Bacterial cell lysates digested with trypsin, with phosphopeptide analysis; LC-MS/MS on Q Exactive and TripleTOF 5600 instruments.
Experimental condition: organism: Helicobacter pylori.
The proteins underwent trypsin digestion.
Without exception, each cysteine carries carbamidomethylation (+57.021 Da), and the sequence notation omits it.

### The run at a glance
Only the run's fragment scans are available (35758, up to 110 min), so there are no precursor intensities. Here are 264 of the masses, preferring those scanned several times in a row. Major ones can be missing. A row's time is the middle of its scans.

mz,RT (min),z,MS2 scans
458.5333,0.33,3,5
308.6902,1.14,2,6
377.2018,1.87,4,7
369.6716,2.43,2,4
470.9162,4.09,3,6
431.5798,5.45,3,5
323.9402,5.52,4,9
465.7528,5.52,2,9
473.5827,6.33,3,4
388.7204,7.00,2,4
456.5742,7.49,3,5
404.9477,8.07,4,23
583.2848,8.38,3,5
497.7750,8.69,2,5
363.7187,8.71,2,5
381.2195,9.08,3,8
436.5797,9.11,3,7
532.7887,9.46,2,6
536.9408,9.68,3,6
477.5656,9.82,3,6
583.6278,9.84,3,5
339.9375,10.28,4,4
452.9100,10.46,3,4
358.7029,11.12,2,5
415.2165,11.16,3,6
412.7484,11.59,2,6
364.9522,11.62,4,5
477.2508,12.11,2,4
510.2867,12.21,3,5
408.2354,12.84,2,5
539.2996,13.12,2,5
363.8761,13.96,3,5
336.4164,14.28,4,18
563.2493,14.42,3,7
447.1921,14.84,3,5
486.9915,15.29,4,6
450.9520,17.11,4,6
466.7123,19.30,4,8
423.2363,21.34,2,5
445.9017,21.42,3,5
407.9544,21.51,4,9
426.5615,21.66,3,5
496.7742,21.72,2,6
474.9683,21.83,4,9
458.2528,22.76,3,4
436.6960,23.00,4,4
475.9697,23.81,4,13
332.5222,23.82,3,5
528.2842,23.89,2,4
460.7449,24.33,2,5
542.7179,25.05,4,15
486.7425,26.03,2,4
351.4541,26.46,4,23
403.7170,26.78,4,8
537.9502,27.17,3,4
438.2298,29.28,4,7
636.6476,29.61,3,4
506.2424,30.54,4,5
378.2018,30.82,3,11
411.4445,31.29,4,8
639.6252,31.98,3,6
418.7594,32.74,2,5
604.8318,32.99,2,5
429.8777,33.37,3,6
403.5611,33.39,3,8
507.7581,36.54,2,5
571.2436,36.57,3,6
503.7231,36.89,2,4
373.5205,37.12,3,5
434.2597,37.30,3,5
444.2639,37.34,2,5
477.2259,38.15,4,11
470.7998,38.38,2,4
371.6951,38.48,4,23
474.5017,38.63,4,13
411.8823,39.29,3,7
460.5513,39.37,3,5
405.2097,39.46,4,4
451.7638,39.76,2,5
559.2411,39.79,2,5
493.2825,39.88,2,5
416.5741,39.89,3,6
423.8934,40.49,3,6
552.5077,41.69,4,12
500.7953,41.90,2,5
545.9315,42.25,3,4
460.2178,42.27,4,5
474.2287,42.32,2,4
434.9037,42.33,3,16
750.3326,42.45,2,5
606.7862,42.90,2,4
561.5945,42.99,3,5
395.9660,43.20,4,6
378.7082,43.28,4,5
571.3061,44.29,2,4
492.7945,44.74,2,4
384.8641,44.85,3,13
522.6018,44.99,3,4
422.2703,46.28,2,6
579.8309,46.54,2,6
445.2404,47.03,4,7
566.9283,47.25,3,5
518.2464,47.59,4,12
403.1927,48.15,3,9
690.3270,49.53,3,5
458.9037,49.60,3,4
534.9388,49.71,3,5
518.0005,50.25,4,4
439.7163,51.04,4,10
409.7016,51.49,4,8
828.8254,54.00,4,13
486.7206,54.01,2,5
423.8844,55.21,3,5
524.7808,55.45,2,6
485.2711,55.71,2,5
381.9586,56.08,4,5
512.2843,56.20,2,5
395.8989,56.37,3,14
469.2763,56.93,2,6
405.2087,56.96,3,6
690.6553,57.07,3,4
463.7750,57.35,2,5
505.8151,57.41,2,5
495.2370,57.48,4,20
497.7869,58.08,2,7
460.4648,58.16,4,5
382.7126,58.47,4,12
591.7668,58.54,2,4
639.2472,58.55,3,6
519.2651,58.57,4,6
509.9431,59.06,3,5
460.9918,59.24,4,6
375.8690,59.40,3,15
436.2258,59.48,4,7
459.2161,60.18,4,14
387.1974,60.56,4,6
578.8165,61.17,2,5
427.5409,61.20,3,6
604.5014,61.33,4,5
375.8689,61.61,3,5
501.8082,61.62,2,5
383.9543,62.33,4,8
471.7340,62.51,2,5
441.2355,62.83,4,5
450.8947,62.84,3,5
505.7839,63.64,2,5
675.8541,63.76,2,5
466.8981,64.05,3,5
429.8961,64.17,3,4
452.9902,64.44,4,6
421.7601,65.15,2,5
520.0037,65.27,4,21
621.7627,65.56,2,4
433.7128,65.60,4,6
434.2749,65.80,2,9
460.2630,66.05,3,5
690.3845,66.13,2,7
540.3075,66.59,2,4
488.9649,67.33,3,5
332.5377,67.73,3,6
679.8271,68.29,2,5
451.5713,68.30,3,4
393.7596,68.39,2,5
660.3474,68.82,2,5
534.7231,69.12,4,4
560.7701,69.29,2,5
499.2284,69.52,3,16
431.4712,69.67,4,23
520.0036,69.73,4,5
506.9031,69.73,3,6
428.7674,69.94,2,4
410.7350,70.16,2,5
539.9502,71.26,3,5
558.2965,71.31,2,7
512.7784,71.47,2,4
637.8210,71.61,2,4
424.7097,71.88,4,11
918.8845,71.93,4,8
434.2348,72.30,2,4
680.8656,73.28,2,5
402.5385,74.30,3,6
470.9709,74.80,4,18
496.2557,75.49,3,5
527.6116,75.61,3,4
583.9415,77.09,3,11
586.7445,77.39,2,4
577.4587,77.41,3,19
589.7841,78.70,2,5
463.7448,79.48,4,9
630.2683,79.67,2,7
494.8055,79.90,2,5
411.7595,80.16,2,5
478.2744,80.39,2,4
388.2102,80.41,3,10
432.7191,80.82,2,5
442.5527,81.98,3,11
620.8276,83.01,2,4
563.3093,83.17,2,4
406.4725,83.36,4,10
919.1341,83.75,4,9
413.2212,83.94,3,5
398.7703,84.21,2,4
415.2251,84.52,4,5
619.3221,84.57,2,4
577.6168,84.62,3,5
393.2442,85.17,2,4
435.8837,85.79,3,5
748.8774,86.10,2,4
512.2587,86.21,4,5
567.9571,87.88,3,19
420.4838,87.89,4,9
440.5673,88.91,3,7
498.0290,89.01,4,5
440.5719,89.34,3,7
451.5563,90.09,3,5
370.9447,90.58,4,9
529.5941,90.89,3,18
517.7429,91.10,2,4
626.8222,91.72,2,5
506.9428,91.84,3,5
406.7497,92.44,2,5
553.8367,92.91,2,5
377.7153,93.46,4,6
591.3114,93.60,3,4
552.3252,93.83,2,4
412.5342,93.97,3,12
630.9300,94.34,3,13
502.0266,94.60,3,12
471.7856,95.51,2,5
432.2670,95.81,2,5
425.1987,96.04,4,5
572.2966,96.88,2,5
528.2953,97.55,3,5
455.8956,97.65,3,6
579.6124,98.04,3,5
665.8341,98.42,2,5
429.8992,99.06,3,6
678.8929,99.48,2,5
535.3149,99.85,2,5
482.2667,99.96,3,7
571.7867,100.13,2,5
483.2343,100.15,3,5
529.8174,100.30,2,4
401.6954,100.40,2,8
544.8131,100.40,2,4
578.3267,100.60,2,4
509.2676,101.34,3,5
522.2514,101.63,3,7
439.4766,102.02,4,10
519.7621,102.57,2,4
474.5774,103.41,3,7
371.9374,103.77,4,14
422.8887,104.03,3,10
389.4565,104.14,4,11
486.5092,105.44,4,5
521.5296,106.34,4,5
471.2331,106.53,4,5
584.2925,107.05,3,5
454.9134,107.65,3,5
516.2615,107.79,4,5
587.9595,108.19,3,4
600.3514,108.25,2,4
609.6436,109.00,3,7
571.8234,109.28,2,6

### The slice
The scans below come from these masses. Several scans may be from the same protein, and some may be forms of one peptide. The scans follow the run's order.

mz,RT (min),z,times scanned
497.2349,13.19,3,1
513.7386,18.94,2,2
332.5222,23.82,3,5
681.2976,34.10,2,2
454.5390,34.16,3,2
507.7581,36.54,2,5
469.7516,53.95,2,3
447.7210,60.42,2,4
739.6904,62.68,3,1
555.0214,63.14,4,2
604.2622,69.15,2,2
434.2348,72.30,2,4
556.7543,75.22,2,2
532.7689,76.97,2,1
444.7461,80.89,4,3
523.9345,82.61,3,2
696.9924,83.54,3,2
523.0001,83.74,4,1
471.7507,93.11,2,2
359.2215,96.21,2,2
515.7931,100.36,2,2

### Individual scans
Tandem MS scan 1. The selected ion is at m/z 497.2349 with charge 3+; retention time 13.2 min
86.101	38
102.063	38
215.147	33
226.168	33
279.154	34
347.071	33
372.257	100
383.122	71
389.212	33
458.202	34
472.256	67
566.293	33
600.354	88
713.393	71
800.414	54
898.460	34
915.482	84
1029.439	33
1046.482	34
Proposed peptide: NSLEMDAENNPKK
Reliability: high, 90%
Other possibilities: -
Protein: Signal peptidase I (lepB, A0A7K1P0H8)
Peak identities: 372.26 = y(3), 600.35 = y(5), 800.41 = y(7), 1046.48 = y(9)

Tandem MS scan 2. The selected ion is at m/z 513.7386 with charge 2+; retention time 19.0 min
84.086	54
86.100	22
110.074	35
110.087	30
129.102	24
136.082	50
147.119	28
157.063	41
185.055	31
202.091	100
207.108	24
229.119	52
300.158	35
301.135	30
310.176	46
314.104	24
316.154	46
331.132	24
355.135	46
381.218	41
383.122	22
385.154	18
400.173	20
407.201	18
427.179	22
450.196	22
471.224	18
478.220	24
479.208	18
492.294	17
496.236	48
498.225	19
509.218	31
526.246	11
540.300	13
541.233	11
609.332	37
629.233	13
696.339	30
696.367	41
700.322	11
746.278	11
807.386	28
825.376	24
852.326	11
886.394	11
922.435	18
Proposed peptide: SNESIDAYK
Reliability: very high, 99%
Other possibilities: -
Protein: Tol-Pal system protein TolB (tolB, O25751)
Peak identities: 86.10 = imm. L/I, 185.06 = b(2)-NH3, 300.16 = internal IDA, 310.18 = y(2), 314.10 = b(3)-NH3, 316.15 = internal SID, 331.13 = b(3), 381.22 = y(3), 479.21 = y(4)-NH3, 496.24 = y(4), 609.33 = y(5), 696.37 = y(6), 807.39 = y(7)-H2O, 922.44 = y(8)-NH3

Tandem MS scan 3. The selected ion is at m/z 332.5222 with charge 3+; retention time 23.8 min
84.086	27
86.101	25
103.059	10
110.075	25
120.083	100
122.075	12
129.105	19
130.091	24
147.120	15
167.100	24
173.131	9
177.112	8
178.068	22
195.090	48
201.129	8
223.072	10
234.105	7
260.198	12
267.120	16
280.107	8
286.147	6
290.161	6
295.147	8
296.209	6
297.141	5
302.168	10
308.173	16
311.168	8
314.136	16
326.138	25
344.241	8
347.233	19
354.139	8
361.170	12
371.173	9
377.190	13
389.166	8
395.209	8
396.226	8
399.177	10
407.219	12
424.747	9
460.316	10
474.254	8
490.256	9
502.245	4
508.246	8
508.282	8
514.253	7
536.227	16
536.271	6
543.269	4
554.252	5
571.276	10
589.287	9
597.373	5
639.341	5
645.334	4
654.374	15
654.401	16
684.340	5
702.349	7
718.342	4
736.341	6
Proposed peptide: FGHGHLSLK
Reliability: very high, 99%
Other possibilities: -
Protein: Sialidase (F7218_04965, A0A7K1P0K0)
Peak identities: 120.08 = imm. F, 260.20 = y(2), 308.17 = internal GHL, 347.23 = y(3), 389.17 = internal GHGH, 396.23 = y(7)^2+, 399.18 = b(4), 424.75 = y(8)^2+, 460.32 = y(4), 508.25 = a(5), 536.23 = b(5), 597.37 = y(5), 654.40 = y(6), 718.34 = b(7)-H2O, 736.34 = b(7)

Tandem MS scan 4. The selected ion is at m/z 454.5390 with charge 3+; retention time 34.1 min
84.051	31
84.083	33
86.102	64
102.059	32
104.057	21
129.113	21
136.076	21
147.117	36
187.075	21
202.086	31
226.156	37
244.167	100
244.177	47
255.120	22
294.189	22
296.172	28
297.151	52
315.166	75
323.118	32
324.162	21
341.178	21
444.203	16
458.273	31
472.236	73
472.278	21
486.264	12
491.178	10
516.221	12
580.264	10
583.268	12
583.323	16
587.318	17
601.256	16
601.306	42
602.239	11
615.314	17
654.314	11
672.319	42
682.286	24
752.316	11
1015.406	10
Proposed peptide: NSLEMDAENNPK
Reliability: high, 90%
Other possibilities: -
Protein: Signal peptidase I (lepB, A0A7K1P0H8)
Peak identities: 202.09 = b(2), 226.16 = y(2)-H2O, 244.17 = y(2), 297.15 = b(3)-H2O, 315.17 = b(3), 341.18 = y(3)-NH3, 444.20 = b(4), 654.31 = y(6)-H2O, 672.32 = y(6)

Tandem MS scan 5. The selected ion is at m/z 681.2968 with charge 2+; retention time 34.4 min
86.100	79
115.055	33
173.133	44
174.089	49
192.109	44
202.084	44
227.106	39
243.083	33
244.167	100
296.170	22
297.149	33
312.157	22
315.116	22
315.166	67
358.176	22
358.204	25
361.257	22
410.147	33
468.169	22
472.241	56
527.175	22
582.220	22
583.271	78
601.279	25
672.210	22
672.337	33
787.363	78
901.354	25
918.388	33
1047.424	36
Same neutral mass as scan 4, at another charge and at about the same time. Recurring here: scan 4's b(2), b(3) and y(2).
Proposed peptide: NSLEMDAENNPK
Reliability: very high, 99%
Other possibilities: -
Protein: Signal peptidase I (lepB, A0A7K1P0H8)
Peak identities: 174.09 = a(2), 202.08 = b(2), 244.17 = y(2), 315.17 = b(3), 358.20 = y(3), 672.34 = y(6), 787.36 = y(7), 918.39 = y(8), 1047.42 = y(9)

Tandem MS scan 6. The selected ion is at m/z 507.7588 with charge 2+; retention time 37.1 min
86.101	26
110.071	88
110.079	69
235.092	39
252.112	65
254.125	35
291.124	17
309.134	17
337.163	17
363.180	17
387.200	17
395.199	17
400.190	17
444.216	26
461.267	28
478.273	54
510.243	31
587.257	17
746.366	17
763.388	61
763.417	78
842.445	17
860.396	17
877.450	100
Proposed peptide: HNGVEFGVR
Reliability: very high, 99%
Other possibilities: -
Protein: Hop family outer membrane protein HopE (hopE, A0A0L0Q522)
Peak identities: 110.07 = imm. H, 252.11 = b(2), 291.12 = b(3)-H2O, 309.13 = b(3), 478.27 = y(4), 763.42 = y(7), 877.45 = y(8)

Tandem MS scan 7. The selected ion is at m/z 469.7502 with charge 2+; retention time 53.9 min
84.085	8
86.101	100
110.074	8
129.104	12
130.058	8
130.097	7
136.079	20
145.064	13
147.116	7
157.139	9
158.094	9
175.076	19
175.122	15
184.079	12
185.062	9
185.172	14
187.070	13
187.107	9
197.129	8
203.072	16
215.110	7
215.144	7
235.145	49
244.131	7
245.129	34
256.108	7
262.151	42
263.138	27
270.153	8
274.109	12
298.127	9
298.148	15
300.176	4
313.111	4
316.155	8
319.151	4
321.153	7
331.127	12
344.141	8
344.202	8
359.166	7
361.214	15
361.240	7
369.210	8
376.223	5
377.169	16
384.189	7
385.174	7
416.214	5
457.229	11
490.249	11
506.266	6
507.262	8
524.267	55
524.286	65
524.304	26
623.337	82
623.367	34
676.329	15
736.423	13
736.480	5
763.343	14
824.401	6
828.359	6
Proposed peptide: DSIVYVSR
Reliability: very high, 99%
Other possibilities: -
Protein: Tol-Pal system protein TolB (tolB, O25751)
Peak identities: 158.09 = y(1)-NH3, 175.12 = y(1), 245.13 = y(2)-NH3, 262.15 = y(2), 316.16 = b(3), 361.21 = y(3), 376.22 = internal IVY, 506.27 = y(4)-H2O, 507.26 = y(4)-NH3, 524.29 = y(4), 736.42 = y(6)

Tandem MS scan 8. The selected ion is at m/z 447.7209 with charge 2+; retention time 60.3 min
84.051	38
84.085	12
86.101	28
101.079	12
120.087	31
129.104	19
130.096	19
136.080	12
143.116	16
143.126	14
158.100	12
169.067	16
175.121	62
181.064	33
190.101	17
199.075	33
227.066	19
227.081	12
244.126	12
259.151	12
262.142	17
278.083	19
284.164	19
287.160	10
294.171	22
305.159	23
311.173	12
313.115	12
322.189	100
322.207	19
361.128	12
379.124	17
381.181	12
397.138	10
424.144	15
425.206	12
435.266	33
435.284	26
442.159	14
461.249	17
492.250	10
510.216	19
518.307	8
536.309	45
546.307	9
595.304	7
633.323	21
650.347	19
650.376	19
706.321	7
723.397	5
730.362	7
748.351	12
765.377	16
Proposed peptide: EDNTLFR
Reliability: very high, 98%
Other possibilities: -
Protein: tRNA uridine 5-carboxymethylaminomethyl modification enzyme MnmG (mnmG, A0A7K1NYV0)
Peak identities: 175.12 = y(1), 227.07 = b(2)-H2O, 305.16 = y(2)-NH3, 322.19 = y(2), 435.27 = y(3), 442.16 = b(4)-H2O, 518.31 = y(4)-H2O, 536.31 = y(4), 633.32 = y(5)-NH3, 650.35 = y(5), 748.35 = y(6)-NH3, 765.38 = y(6)

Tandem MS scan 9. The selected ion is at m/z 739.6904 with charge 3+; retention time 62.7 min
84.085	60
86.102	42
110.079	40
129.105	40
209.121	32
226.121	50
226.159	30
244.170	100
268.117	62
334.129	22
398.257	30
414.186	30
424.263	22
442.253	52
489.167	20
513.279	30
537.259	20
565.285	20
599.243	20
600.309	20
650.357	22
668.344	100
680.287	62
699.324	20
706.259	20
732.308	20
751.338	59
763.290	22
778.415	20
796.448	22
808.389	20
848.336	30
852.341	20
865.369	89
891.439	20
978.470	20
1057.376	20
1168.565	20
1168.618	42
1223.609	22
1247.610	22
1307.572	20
Proposed peptide: KSSFDDANLAEENKPEPTPK
Reliability: high, 90%
Other possibilities: -
Protein: Sialidase (F7218_04965, A0A7K1P0K0)
Peak identities: 244.17 = y(2), 424.26 = y(4)-H2O, 650.36 = y(6)-H2O, 668.34 = y(12)-NH3^2+, 680.29 = b(6), 751.34 = b(7), 796.45 = y(7), 848.34 = b(8)-NH3, 865.37 = b(8), 978.47 = b(9), 1168.57 = y(10), 1307.57 = b(12)

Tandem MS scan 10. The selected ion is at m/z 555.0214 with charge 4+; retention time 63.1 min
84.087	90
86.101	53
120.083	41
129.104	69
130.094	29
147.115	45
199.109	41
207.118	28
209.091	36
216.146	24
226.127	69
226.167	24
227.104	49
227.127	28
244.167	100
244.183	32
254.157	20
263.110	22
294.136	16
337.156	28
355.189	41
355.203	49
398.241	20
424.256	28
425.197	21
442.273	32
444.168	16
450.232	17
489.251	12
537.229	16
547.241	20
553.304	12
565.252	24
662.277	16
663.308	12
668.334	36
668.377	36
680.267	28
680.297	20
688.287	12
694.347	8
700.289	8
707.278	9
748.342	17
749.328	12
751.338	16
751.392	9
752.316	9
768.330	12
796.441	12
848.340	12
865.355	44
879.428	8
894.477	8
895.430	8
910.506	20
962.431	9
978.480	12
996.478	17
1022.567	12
The same neutral mass as scan 9, in a different charge state and at about the same time. Recurring here: that scan's b(6), b(7), b(8), y(2) and y(7).
Proposed peptide: KSSFDDANLAEENKPEPTPK
Reliability: very high, 99%
Other possibilities: -
Protein: Sialidase (F7218_04965, A0A7K1P0K0)
Peak identities: 120.08 = imm. F, 129.10 = y(1)-H2O, 147.12 = y(1), 199.11 = b(2)-NH3, 244.17 = y(2), 424.26 = y(4)-H2O, 442.27 = y(4), 450.23 = b(4), 547.24 = b(5)-H2O, 553.30 = y(5)-H2O, 565.25 = b(5), 662.28 = b(6)-H2O, 668.33 = y(12)-NH3^2+, 668.38 = y(6), 680.30 = b(6), 751.34 = b(7), 796.44 = y(7), 848.34 = b(8)-NH3, 865.36 = b(8), 910.51 = y(8)

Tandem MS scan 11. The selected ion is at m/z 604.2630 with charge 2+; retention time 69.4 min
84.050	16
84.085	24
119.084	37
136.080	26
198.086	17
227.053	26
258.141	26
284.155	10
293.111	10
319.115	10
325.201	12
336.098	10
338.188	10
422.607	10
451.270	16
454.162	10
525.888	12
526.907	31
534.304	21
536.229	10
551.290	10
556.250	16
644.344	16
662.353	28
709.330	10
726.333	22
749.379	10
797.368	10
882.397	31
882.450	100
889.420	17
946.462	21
Proposed peptide: TCGYQM(+15.99)LYR
Reliability: high, 90%
Other possibilities: -
Protein: Uncharacterized protein (EGV97_07840, A0A1V3BLI8)
Peak identities: 338.19 = y(2), 451.27 = y(3), 534.30 = y(4)-CH4SO, 709.33 = y(5)-NH3, 882.45 = y(7)-CH4SO, 889.42 = y(6), 946.46 = y(7)

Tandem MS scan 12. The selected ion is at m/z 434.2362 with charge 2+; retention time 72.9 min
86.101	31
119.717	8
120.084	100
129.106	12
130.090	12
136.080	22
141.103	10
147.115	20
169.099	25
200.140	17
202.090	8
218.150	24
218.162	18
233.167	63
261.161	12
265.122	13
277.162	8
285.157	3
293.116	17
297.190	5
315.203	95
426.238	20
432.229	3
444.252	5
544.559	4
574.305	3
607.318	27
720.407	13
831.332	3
Proposed peptide: FLYEPAK
Reliability: very high, 99%
Other possibilities: -
Protein: Sialidase (F7218_04965, A0A7K1P0K0)
Peak identities: 120.08 = imm. F, 130.09 = y(1)-NH3, 136.08 = imm. Y, 141.10 = internal PA-CO, 147.12 = y(1), 169.10 = internal PA, 218.15 = y(2), 233.17 = a(2), 261.16 = b(2), 265.12 = internal YE-CO, 293.12 = internal YE, 315.20 = y(3), 426.24 = y(4)-H2O, 444.25 = y(4), 607.32 = y(5), 720.41 = y(6)

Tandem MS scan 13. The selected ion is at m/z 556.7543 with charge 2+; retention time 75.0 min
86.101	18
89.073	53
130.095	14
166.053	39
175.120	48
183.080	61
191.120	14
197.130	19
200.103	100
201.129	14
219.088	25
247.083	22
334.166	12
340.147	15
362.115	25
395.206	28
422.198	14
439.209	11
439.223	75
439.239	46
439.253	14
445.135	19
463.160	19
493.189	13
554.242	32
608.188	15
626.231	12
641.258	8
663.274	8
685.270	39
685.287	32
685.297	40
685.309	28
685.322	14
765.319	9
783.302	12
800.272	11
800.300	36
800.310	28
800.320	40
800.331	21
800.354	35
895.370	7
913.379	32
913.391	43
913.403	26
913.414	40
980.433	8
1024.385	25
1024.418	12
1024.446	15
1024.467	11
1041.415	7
Proposed peptide: AQIDMDTYR
Reliability: very high, 99%
Other possibilities: -
Protein: tRNA uridine 5-carboxymethylaminomethyl modification enzyme MnmG (mnmG, A0A7K1NYV0)
Peak identities: 175.12 = y(1), 183.08 = b(2)-NH3, 200.10 = b(2), 422.20 = y(3)-NH3, 439.22 = y(3), 685.30 = y(5), 783.30 = y(6)-NH3, 800.32 = y(6), 913.41 = y(7), 1024.45 = y(8)-NH3

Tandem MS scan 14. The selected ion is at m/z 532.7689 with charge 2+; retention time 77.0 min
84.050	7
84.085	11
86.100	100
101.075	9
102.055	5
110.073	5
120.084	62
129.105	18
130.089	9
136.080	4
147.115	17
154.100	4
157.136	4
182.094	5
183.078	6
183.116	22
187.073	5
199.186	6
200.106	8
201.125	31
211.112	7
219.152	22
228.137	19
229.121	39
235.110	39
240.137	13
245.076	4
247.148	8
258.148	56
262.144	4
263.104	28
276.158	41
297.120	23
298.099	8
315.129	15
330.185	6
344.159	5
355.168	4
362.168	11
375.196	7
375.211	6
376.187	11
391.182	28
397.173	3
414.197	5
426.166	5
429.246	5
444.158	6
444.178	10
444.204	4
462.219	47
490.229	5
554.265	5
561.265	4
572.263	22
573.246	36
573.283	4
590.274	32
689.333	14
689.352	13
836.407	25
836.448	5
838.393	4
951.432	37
Proposed peptide: IDFVQADEK
Reliability: very high, 99%
Other possibilities: -
Protein: Polyamine aminopropyltransferase (speE, O25503)
Peak identities: 102.06 = imm. E, 147.12 = y(1), 187.07 = internal AD, 201.13 = a(2), 211.11 = b(2)-H2O, 228.14 = internal VQ, 229.12 = b(2), 245.08 = internal DE, 258.15 = y(2)-H2O, 263.10 = internal DF, 276.16 = y(2), 315.13 = internal QAD, 362.17 = internal DFV, 376.19 = b(3), 391.18 = y(3), 414.20 = internal VQAD, 444.20 = y(4)-H2O, 462.22 = y(4), 490.23 = internal DFVQ, 572.26 = y(5)-H2O, 573.25 = y(5)-NH3, 590.27 = y(5), 689.35 = y(6), 836.41 = y(7), 951.43 = y(8)

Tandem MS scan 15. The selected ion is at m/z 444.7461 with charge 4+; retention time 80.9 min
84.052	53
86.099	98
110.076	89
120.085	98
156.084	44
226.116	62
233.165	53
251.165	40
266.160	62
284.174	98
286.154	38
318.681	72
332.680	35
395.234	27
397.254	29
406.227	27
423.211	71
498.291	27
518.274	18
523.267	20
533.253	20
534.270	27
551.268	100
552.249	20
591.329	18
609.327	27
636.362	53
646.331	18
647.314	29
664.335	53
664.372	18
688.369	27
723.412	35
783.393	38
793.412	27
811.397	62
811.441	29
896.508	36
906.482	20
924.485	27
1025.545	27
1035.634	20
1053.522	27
Proposed peptide: ERHQLFLEPQTIHK
Reliability: very high, 99%
Other possibilities: -
Protein: tRNA uridine 5-carboxymethylaminomethyl modification enzyme MnmG (mnmG, A0A7K1NYV0)
Peak identities: 86.10 = imm. L/I, 266.16 = y(2)-H2O, 284.17 = y(2), 286.15 = b(2), 332.68 = b(5)^2+, 397.25 = y(3), 423.21 = b(3), 518.27 = b(8)-H2O^2+, 533.25 = b(4)-H2O, 551.27 = b(4), 609.33 = y(5)-NH3, 646.33 = b(5)-H2O, 647.31 = b(5)-NH3, 723.41 = y(6), 793.41 = b(6)-H2O, 906.48 = b(7)-H2O

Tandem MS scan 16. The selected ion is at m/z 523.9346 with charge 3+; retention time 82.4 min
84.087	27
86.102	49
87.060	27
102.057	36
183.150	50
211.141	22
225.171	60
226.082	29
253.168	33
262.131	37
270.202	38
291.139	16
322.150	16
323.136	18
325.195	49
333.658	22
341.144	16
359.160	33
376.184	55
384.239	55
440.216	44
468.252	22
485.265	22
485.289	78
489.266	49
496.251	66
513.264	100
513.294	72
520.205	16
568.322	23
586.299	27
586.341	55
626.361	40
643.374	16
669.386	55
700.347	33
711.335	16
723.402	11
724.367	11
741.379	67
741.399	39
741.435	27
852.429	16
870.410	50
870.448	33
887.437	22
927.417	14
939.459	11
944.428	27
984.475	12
Proposed peptide: RLNELDENPINDK
Reliability: very high, 99%
Other possibilities: -
Protein: tRNA uridine 5-carboxymethylaminomethyl modification enzyme MnmG (mnmG, A0A7K1NYV0)
Peak identities: 253.17 = b(2)-NH3, 323.14 = internal ENP-H2O, 341.14 = internal ENP, 359.16 = y(3)-NH3, 376.18 = y(3), 384.24 = b(3), 440.22 = internal PIND, 489.27 = y(4), 496.25 = b(4)-NH3, 626.36 = b(5), 724.37 = b(6)-NH3, 741.38 = b(6), 852.43 = b(7)-H2O, 870.45 = b(7), 927.42 = y(8)-NH3, 944.43 = y(8), 984.48 = b(8)

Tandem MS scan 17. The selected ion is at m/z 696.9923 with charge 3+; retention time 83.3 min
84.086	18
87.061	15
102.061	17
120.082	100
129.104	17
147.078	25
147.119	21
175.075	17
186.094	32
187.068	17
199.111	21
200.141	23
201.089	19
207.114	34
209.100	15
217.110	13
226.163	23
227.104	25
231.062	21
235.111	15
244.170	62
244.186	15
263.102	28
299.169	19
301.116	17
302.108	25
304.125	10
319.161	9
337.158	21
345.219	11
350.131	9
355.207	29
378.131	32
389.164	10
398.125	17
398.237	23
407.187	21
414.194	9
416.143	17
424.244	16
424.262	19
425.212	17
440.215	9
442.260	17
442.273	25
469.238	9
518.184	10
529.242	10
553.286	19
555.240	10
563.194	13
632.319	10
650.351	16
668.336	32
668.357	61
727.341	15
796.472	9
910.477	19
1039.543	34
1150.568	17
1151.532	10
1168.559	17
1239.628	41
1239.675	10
Proposed peptide: SSFDDANLAEENKPEPTPK
Reliability: high, 90%
Other possibilities: -
Protein: Sialidase (F7218_04965, A0A7K1P0K0)
Peak identities: 120.08 = imm. F, 129.10 = y(1)-H2O, 147.08 = a(2), 175.08 = b(2), 244.17 = y(2), 301.12 = internal DAN, 304.13 = b(3)-H2O, 345.22 = y(3), 378.13 = internal FDD, 416.14 = internal DDAN, 424.26 = y(4)-H2O, 442.26 = y(4), 650.35 = y(6)-H2O, 668.34 = y(12)-NH3^2+, 668.36 = y(6), 796.47 = y(7), 1039.54 = y(9), 1150.57 = y(10)-H2O, 1239.63 = y(11)

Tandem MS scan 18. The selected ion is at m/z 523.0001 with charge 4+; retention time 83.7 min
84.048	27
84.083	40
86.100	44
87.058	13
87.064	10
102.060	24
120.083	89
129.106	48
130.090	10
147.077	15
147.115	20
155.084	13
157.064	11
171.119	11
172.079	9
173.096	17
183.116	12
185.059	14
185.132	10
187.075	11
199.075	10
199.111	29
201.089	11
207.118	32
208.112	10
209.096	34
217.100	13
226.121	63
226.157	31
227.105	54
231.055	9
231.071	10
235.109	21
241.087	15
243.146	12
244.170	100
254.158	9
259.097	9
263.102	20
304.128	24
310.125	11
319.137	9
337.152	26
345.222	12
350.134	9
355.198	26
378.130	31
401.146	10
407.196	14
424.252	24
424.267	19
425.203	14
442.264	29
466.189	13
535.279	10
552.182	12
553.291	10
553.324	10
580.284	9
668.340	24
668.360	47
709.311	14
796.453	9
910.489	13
Same neutral mass as scan 17, at another charge and at about the same time. Recurring here: that scan's y(2), y(4) and y(6).
Proposed peptide: SSFDDANLAEENKPEPTPK
Reliability: high, 90%
Other possibilities: -
Protein: Sialidase (F7218_04965, A0A7K1P0K0)
Peak identities: 120.08 = imm. F, 147.08 = a(2), 147.12 = y(1), 157.06 = b(2)-H2O, 244.17 = y(2), 304.13 = b(3)-H2O, 350.13 = internal SFD, 355.20 = internal KPE, 378.13 = internal FDD, 424.25 = y(4)-H2O, 425.20 = internal PEPT, 442.26 = y(4), 553.29 = y(5)-H2O, 668.34 = y(12)-NH3^2+, 668.36 = y(6), 796.45 = y(7), 910.49 = y(8)

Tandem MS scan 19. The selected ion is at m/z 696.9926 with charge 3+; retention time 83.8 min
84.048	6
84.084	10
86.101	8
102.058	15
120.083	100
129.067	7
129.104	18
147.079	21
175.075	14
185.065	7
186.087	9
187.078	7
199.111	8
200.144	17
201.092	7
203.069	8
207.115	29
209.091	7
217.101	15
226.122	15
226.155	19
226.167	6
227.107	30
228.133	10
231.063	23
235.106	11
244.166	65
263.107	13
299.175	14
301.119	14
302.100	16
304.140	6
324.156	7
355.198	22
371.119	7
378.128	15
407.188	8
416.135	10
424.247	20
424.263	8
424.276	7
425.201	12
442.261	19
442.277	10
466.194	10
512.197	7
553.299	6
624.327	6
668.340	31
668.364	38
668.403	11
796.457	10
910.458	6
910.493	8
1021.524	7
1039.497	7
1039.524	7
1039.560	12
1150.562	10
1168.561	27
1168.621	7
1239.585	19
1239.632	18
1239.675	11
Same precursor as scan 17 and at about the same time. The peaks in common include scan 17's y(2), y(4), y(6), y(7), y(9) and y(11).
Proposed peptide: SSFDDANLAEENKPEPTPK
Reliability: high, 90%
Other possibilities: -
Protein: Sialidase (F7218_04965, A0A7K1P0K0)
Peak identities: 120.08 = imm. F, 129.10 = y(1)-H2O, 147.08 = a(2), 226.16 = y(2)-H2O, 244.17 = y(2), 302.10 = internal DDA, 324.16 = internal PEP, 355.20 = internal KPE, 378.13 = internal FDD, 424.26 = y(4)-H2O, 425.20 = internal PEPT, 442.26 = y(4), 553.30 = y(5)-H2O, 668.34 = y(12)-NH3^2+, 668.36 = y(6), 796.46 = y(7), 910.49 = y(8), 1021.52 = y(9)-H2O, 1039.52 = y(9), 1150.56 = y(10)-H2O, 1239.63 = y(11)

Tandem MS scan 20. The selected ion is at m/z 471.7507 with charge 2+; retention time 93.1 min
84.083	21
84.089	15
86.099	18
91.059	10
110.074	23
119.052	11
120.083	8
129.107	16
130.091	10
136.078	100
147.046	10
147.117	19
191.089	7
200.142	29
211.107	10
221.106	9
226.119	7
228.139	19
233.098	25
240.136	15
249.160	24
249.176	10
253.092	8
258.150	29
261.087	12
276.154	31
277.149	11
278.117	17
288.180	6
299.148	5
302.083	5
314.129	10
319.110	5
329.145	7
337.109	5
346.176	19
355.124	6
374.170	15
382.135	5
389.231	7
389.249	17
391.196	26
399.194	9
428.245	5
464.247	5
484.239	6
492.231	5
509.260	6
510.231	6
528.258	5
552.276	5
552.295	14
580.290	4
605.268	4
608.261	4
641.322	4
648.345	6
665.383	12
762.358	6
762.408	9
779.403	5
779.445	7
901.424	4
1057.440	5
Proposed peptide: YNIYIEK
Reliability: high, 90%
Other possibilities: -
Protein: tRNA uridine 5-carboxymethylaminomethyl modification enzyme MnmG (mnmG, A0A7K1NYV0)
Peak identities: 86.10 = imm. L/I, 136.08 = imm. Y, 261.09 = b(2)-NH3, 276.15 = y(2), 278.12 = b(2), 374.17 = b(3)-NH3, 389.23 = y(3), 391.20 = b(3), 552.30 = y(4), 648.35 = y(5)-NH3, 665.38 = y(5), 762.41 = y(6)-NH3, 779.45 = y(6)

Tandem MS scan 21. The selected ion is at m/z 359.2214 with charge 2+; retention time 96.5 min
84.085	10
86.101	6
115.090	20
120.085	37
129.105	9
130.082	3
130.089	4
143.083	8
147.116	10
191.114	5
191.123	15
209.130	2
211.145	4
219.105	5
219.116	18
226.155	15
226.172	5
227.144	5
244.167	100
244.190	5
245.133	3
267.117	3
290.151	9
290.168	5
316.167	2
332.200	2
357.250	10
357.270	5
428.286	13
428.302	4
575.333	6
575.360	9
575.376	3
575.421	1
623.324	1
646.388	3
Proposed peptide: AAFALPK
Reliability: very high, 99%
Other possibilities: -
Protein: Polyamine aminopropyltransferase (speE, O25503)
Peak identities: 129.11 = y(1)-H2O, 130.09 = y(1)-NH3, 143.08 = b(2), 147.12 = y(1), 211.15 = internal LP, 219.12 = internal AF, 226.16 = y(2)-H2O, 227.14 = y(2)-NH3, 244.17 = y(2), 290.15 = b(3), 332.20 = internal FAL, 357.25 = y(3), 428.29 = y(4), 575.36 = y(5), 646.39 = y(6)

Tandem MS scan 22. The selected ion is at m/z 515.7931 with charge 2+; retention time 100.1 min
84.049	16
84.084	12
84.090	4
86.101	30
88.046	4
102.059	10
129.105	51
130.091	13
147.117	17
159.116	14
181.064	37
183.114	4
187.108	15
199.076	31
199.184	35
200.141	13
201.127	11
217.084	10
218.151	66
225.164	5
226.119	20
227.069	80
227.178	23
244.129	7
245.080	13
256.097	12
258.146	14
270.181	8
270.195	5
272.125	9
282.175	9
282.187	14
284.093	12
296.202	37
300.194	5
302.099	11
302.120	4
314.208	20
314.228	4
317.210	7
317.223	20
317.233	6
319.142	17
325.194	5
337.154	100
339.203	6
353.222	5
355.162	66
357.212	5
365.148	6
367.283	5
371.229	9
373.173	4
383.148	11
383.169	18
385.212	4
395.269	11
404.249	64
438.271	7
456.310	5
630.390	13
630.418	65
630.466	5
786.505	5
Proposed peptide: EDGVLISVAK
Reliability: very high, 99%
Other possibilities: -
Protein: a variant or close relative of Polyamine aminopropyltransferase (speE, O25503)
Peak identities: 200.14 = y(2)-H2O, 201.13 = y(2)-NH3, 217.08 = a(2), 218.15 = y(2), 227.07 = b(2)-H2O, 245.08 = b(2), 258.15 = internal SVA, 270.18 = internal GVL, 272.13 = internal DGV, 284.09 = b(3)-H2O, 300.19 = y(3)-NH3, 302.10 = b(3), 314.21 = internal LIS, 317.22 = y(3), 371.23 = internal ISVA, 383.15 = b(4)-H2O, 385.21 = internal DGVL, 404.25 = y(4), 630.42 = y(6), 786.51 = y(8)

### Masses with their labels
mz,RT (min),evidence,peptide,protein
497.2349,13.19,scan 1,NSLEMDAENNPKK,lepB
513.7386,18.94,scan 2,SNESIDAYK,tolB
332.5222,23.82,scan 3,FGHGHLSLK,Sialidase (A0A7K1P0K0)
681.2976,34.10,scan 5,NSLEMDAENNPK,lepB
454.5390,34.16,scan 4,NSLEMDAENNPK,lepB
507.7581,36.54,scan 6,HNGVEFGVR,hopE
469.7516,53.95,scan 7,DSIVYVSR,tolB
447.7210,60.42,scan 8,EDNTLFR,mnmG
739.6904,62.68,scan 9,KSSFDDANLAEENKPEPTPK,Sialidase (A0A7K1P0K0)
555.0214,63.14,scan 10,KSSFDDANLAEENKPEPTPK,Sialidase (A0A7K1P0K0)
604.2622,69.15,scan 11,TCGYQM(+15.99)LYR,Uncharacterized protein (A0A1V3BLI8)
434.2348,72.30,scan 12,FLYEPAK,Sialidase (A0A7K1P0K0)
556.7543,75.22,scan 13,AQIDMDTYR,mnmG
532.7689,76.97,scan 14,IDFVQADEK,speE
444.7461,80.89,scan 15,ERHQLFLEPQTIHK,mnmG
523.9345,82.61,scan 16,RLNELDENPINDK,mnmG
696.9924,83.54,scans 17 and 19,SSFDDANLAEENKPEPTPK,Sialidase (A0A7K1P0K0)
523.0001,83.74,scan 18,SSFDDANLAEENKPEPTPK,Sialidase (A0A7K1P0K0)
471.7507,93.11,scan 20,YNIYIEK,mnmG
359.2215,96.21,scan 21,AAFALPK,speE
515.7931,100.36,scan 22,EDGVLISVAK,a variant or close relative of speE

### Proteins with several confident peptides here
- Scans 1, 4 and 5: 2 peptides of Signal peptidase I (lepB, A0A7K1P0H8). These scans cover residues 251-263 of its 290 residues.
- Scans 2 and 7: 2 peptides of Tol-Pal system protein TolB (tolB, O25751). These scans cover residues 320-336 of its 417 residues.
- Scans 3, 9, 10, 12, 17, 18 and 19: 4 peptides of Sialidase (F7218_04965, A0A7K1P0K0). These scans cover residues 191-210, 276-284 and 300-306 of its 321 residues.
- Scans 8, 13, 15, 16 and 20: 5 peptides of tRNA uridine 5-carboxymethylaminomethyl modification enzyme MnmG (mnmG, A0A7K1NYV0). These scans cover residues 95-103, 288-301, 438-444, 491-503 and 544-550 of its 621 residues.
- Scans 14, 21 and 22: 3 peptides of Polyamine aminopropyltransferase (speE, O25503) or of its close relatives.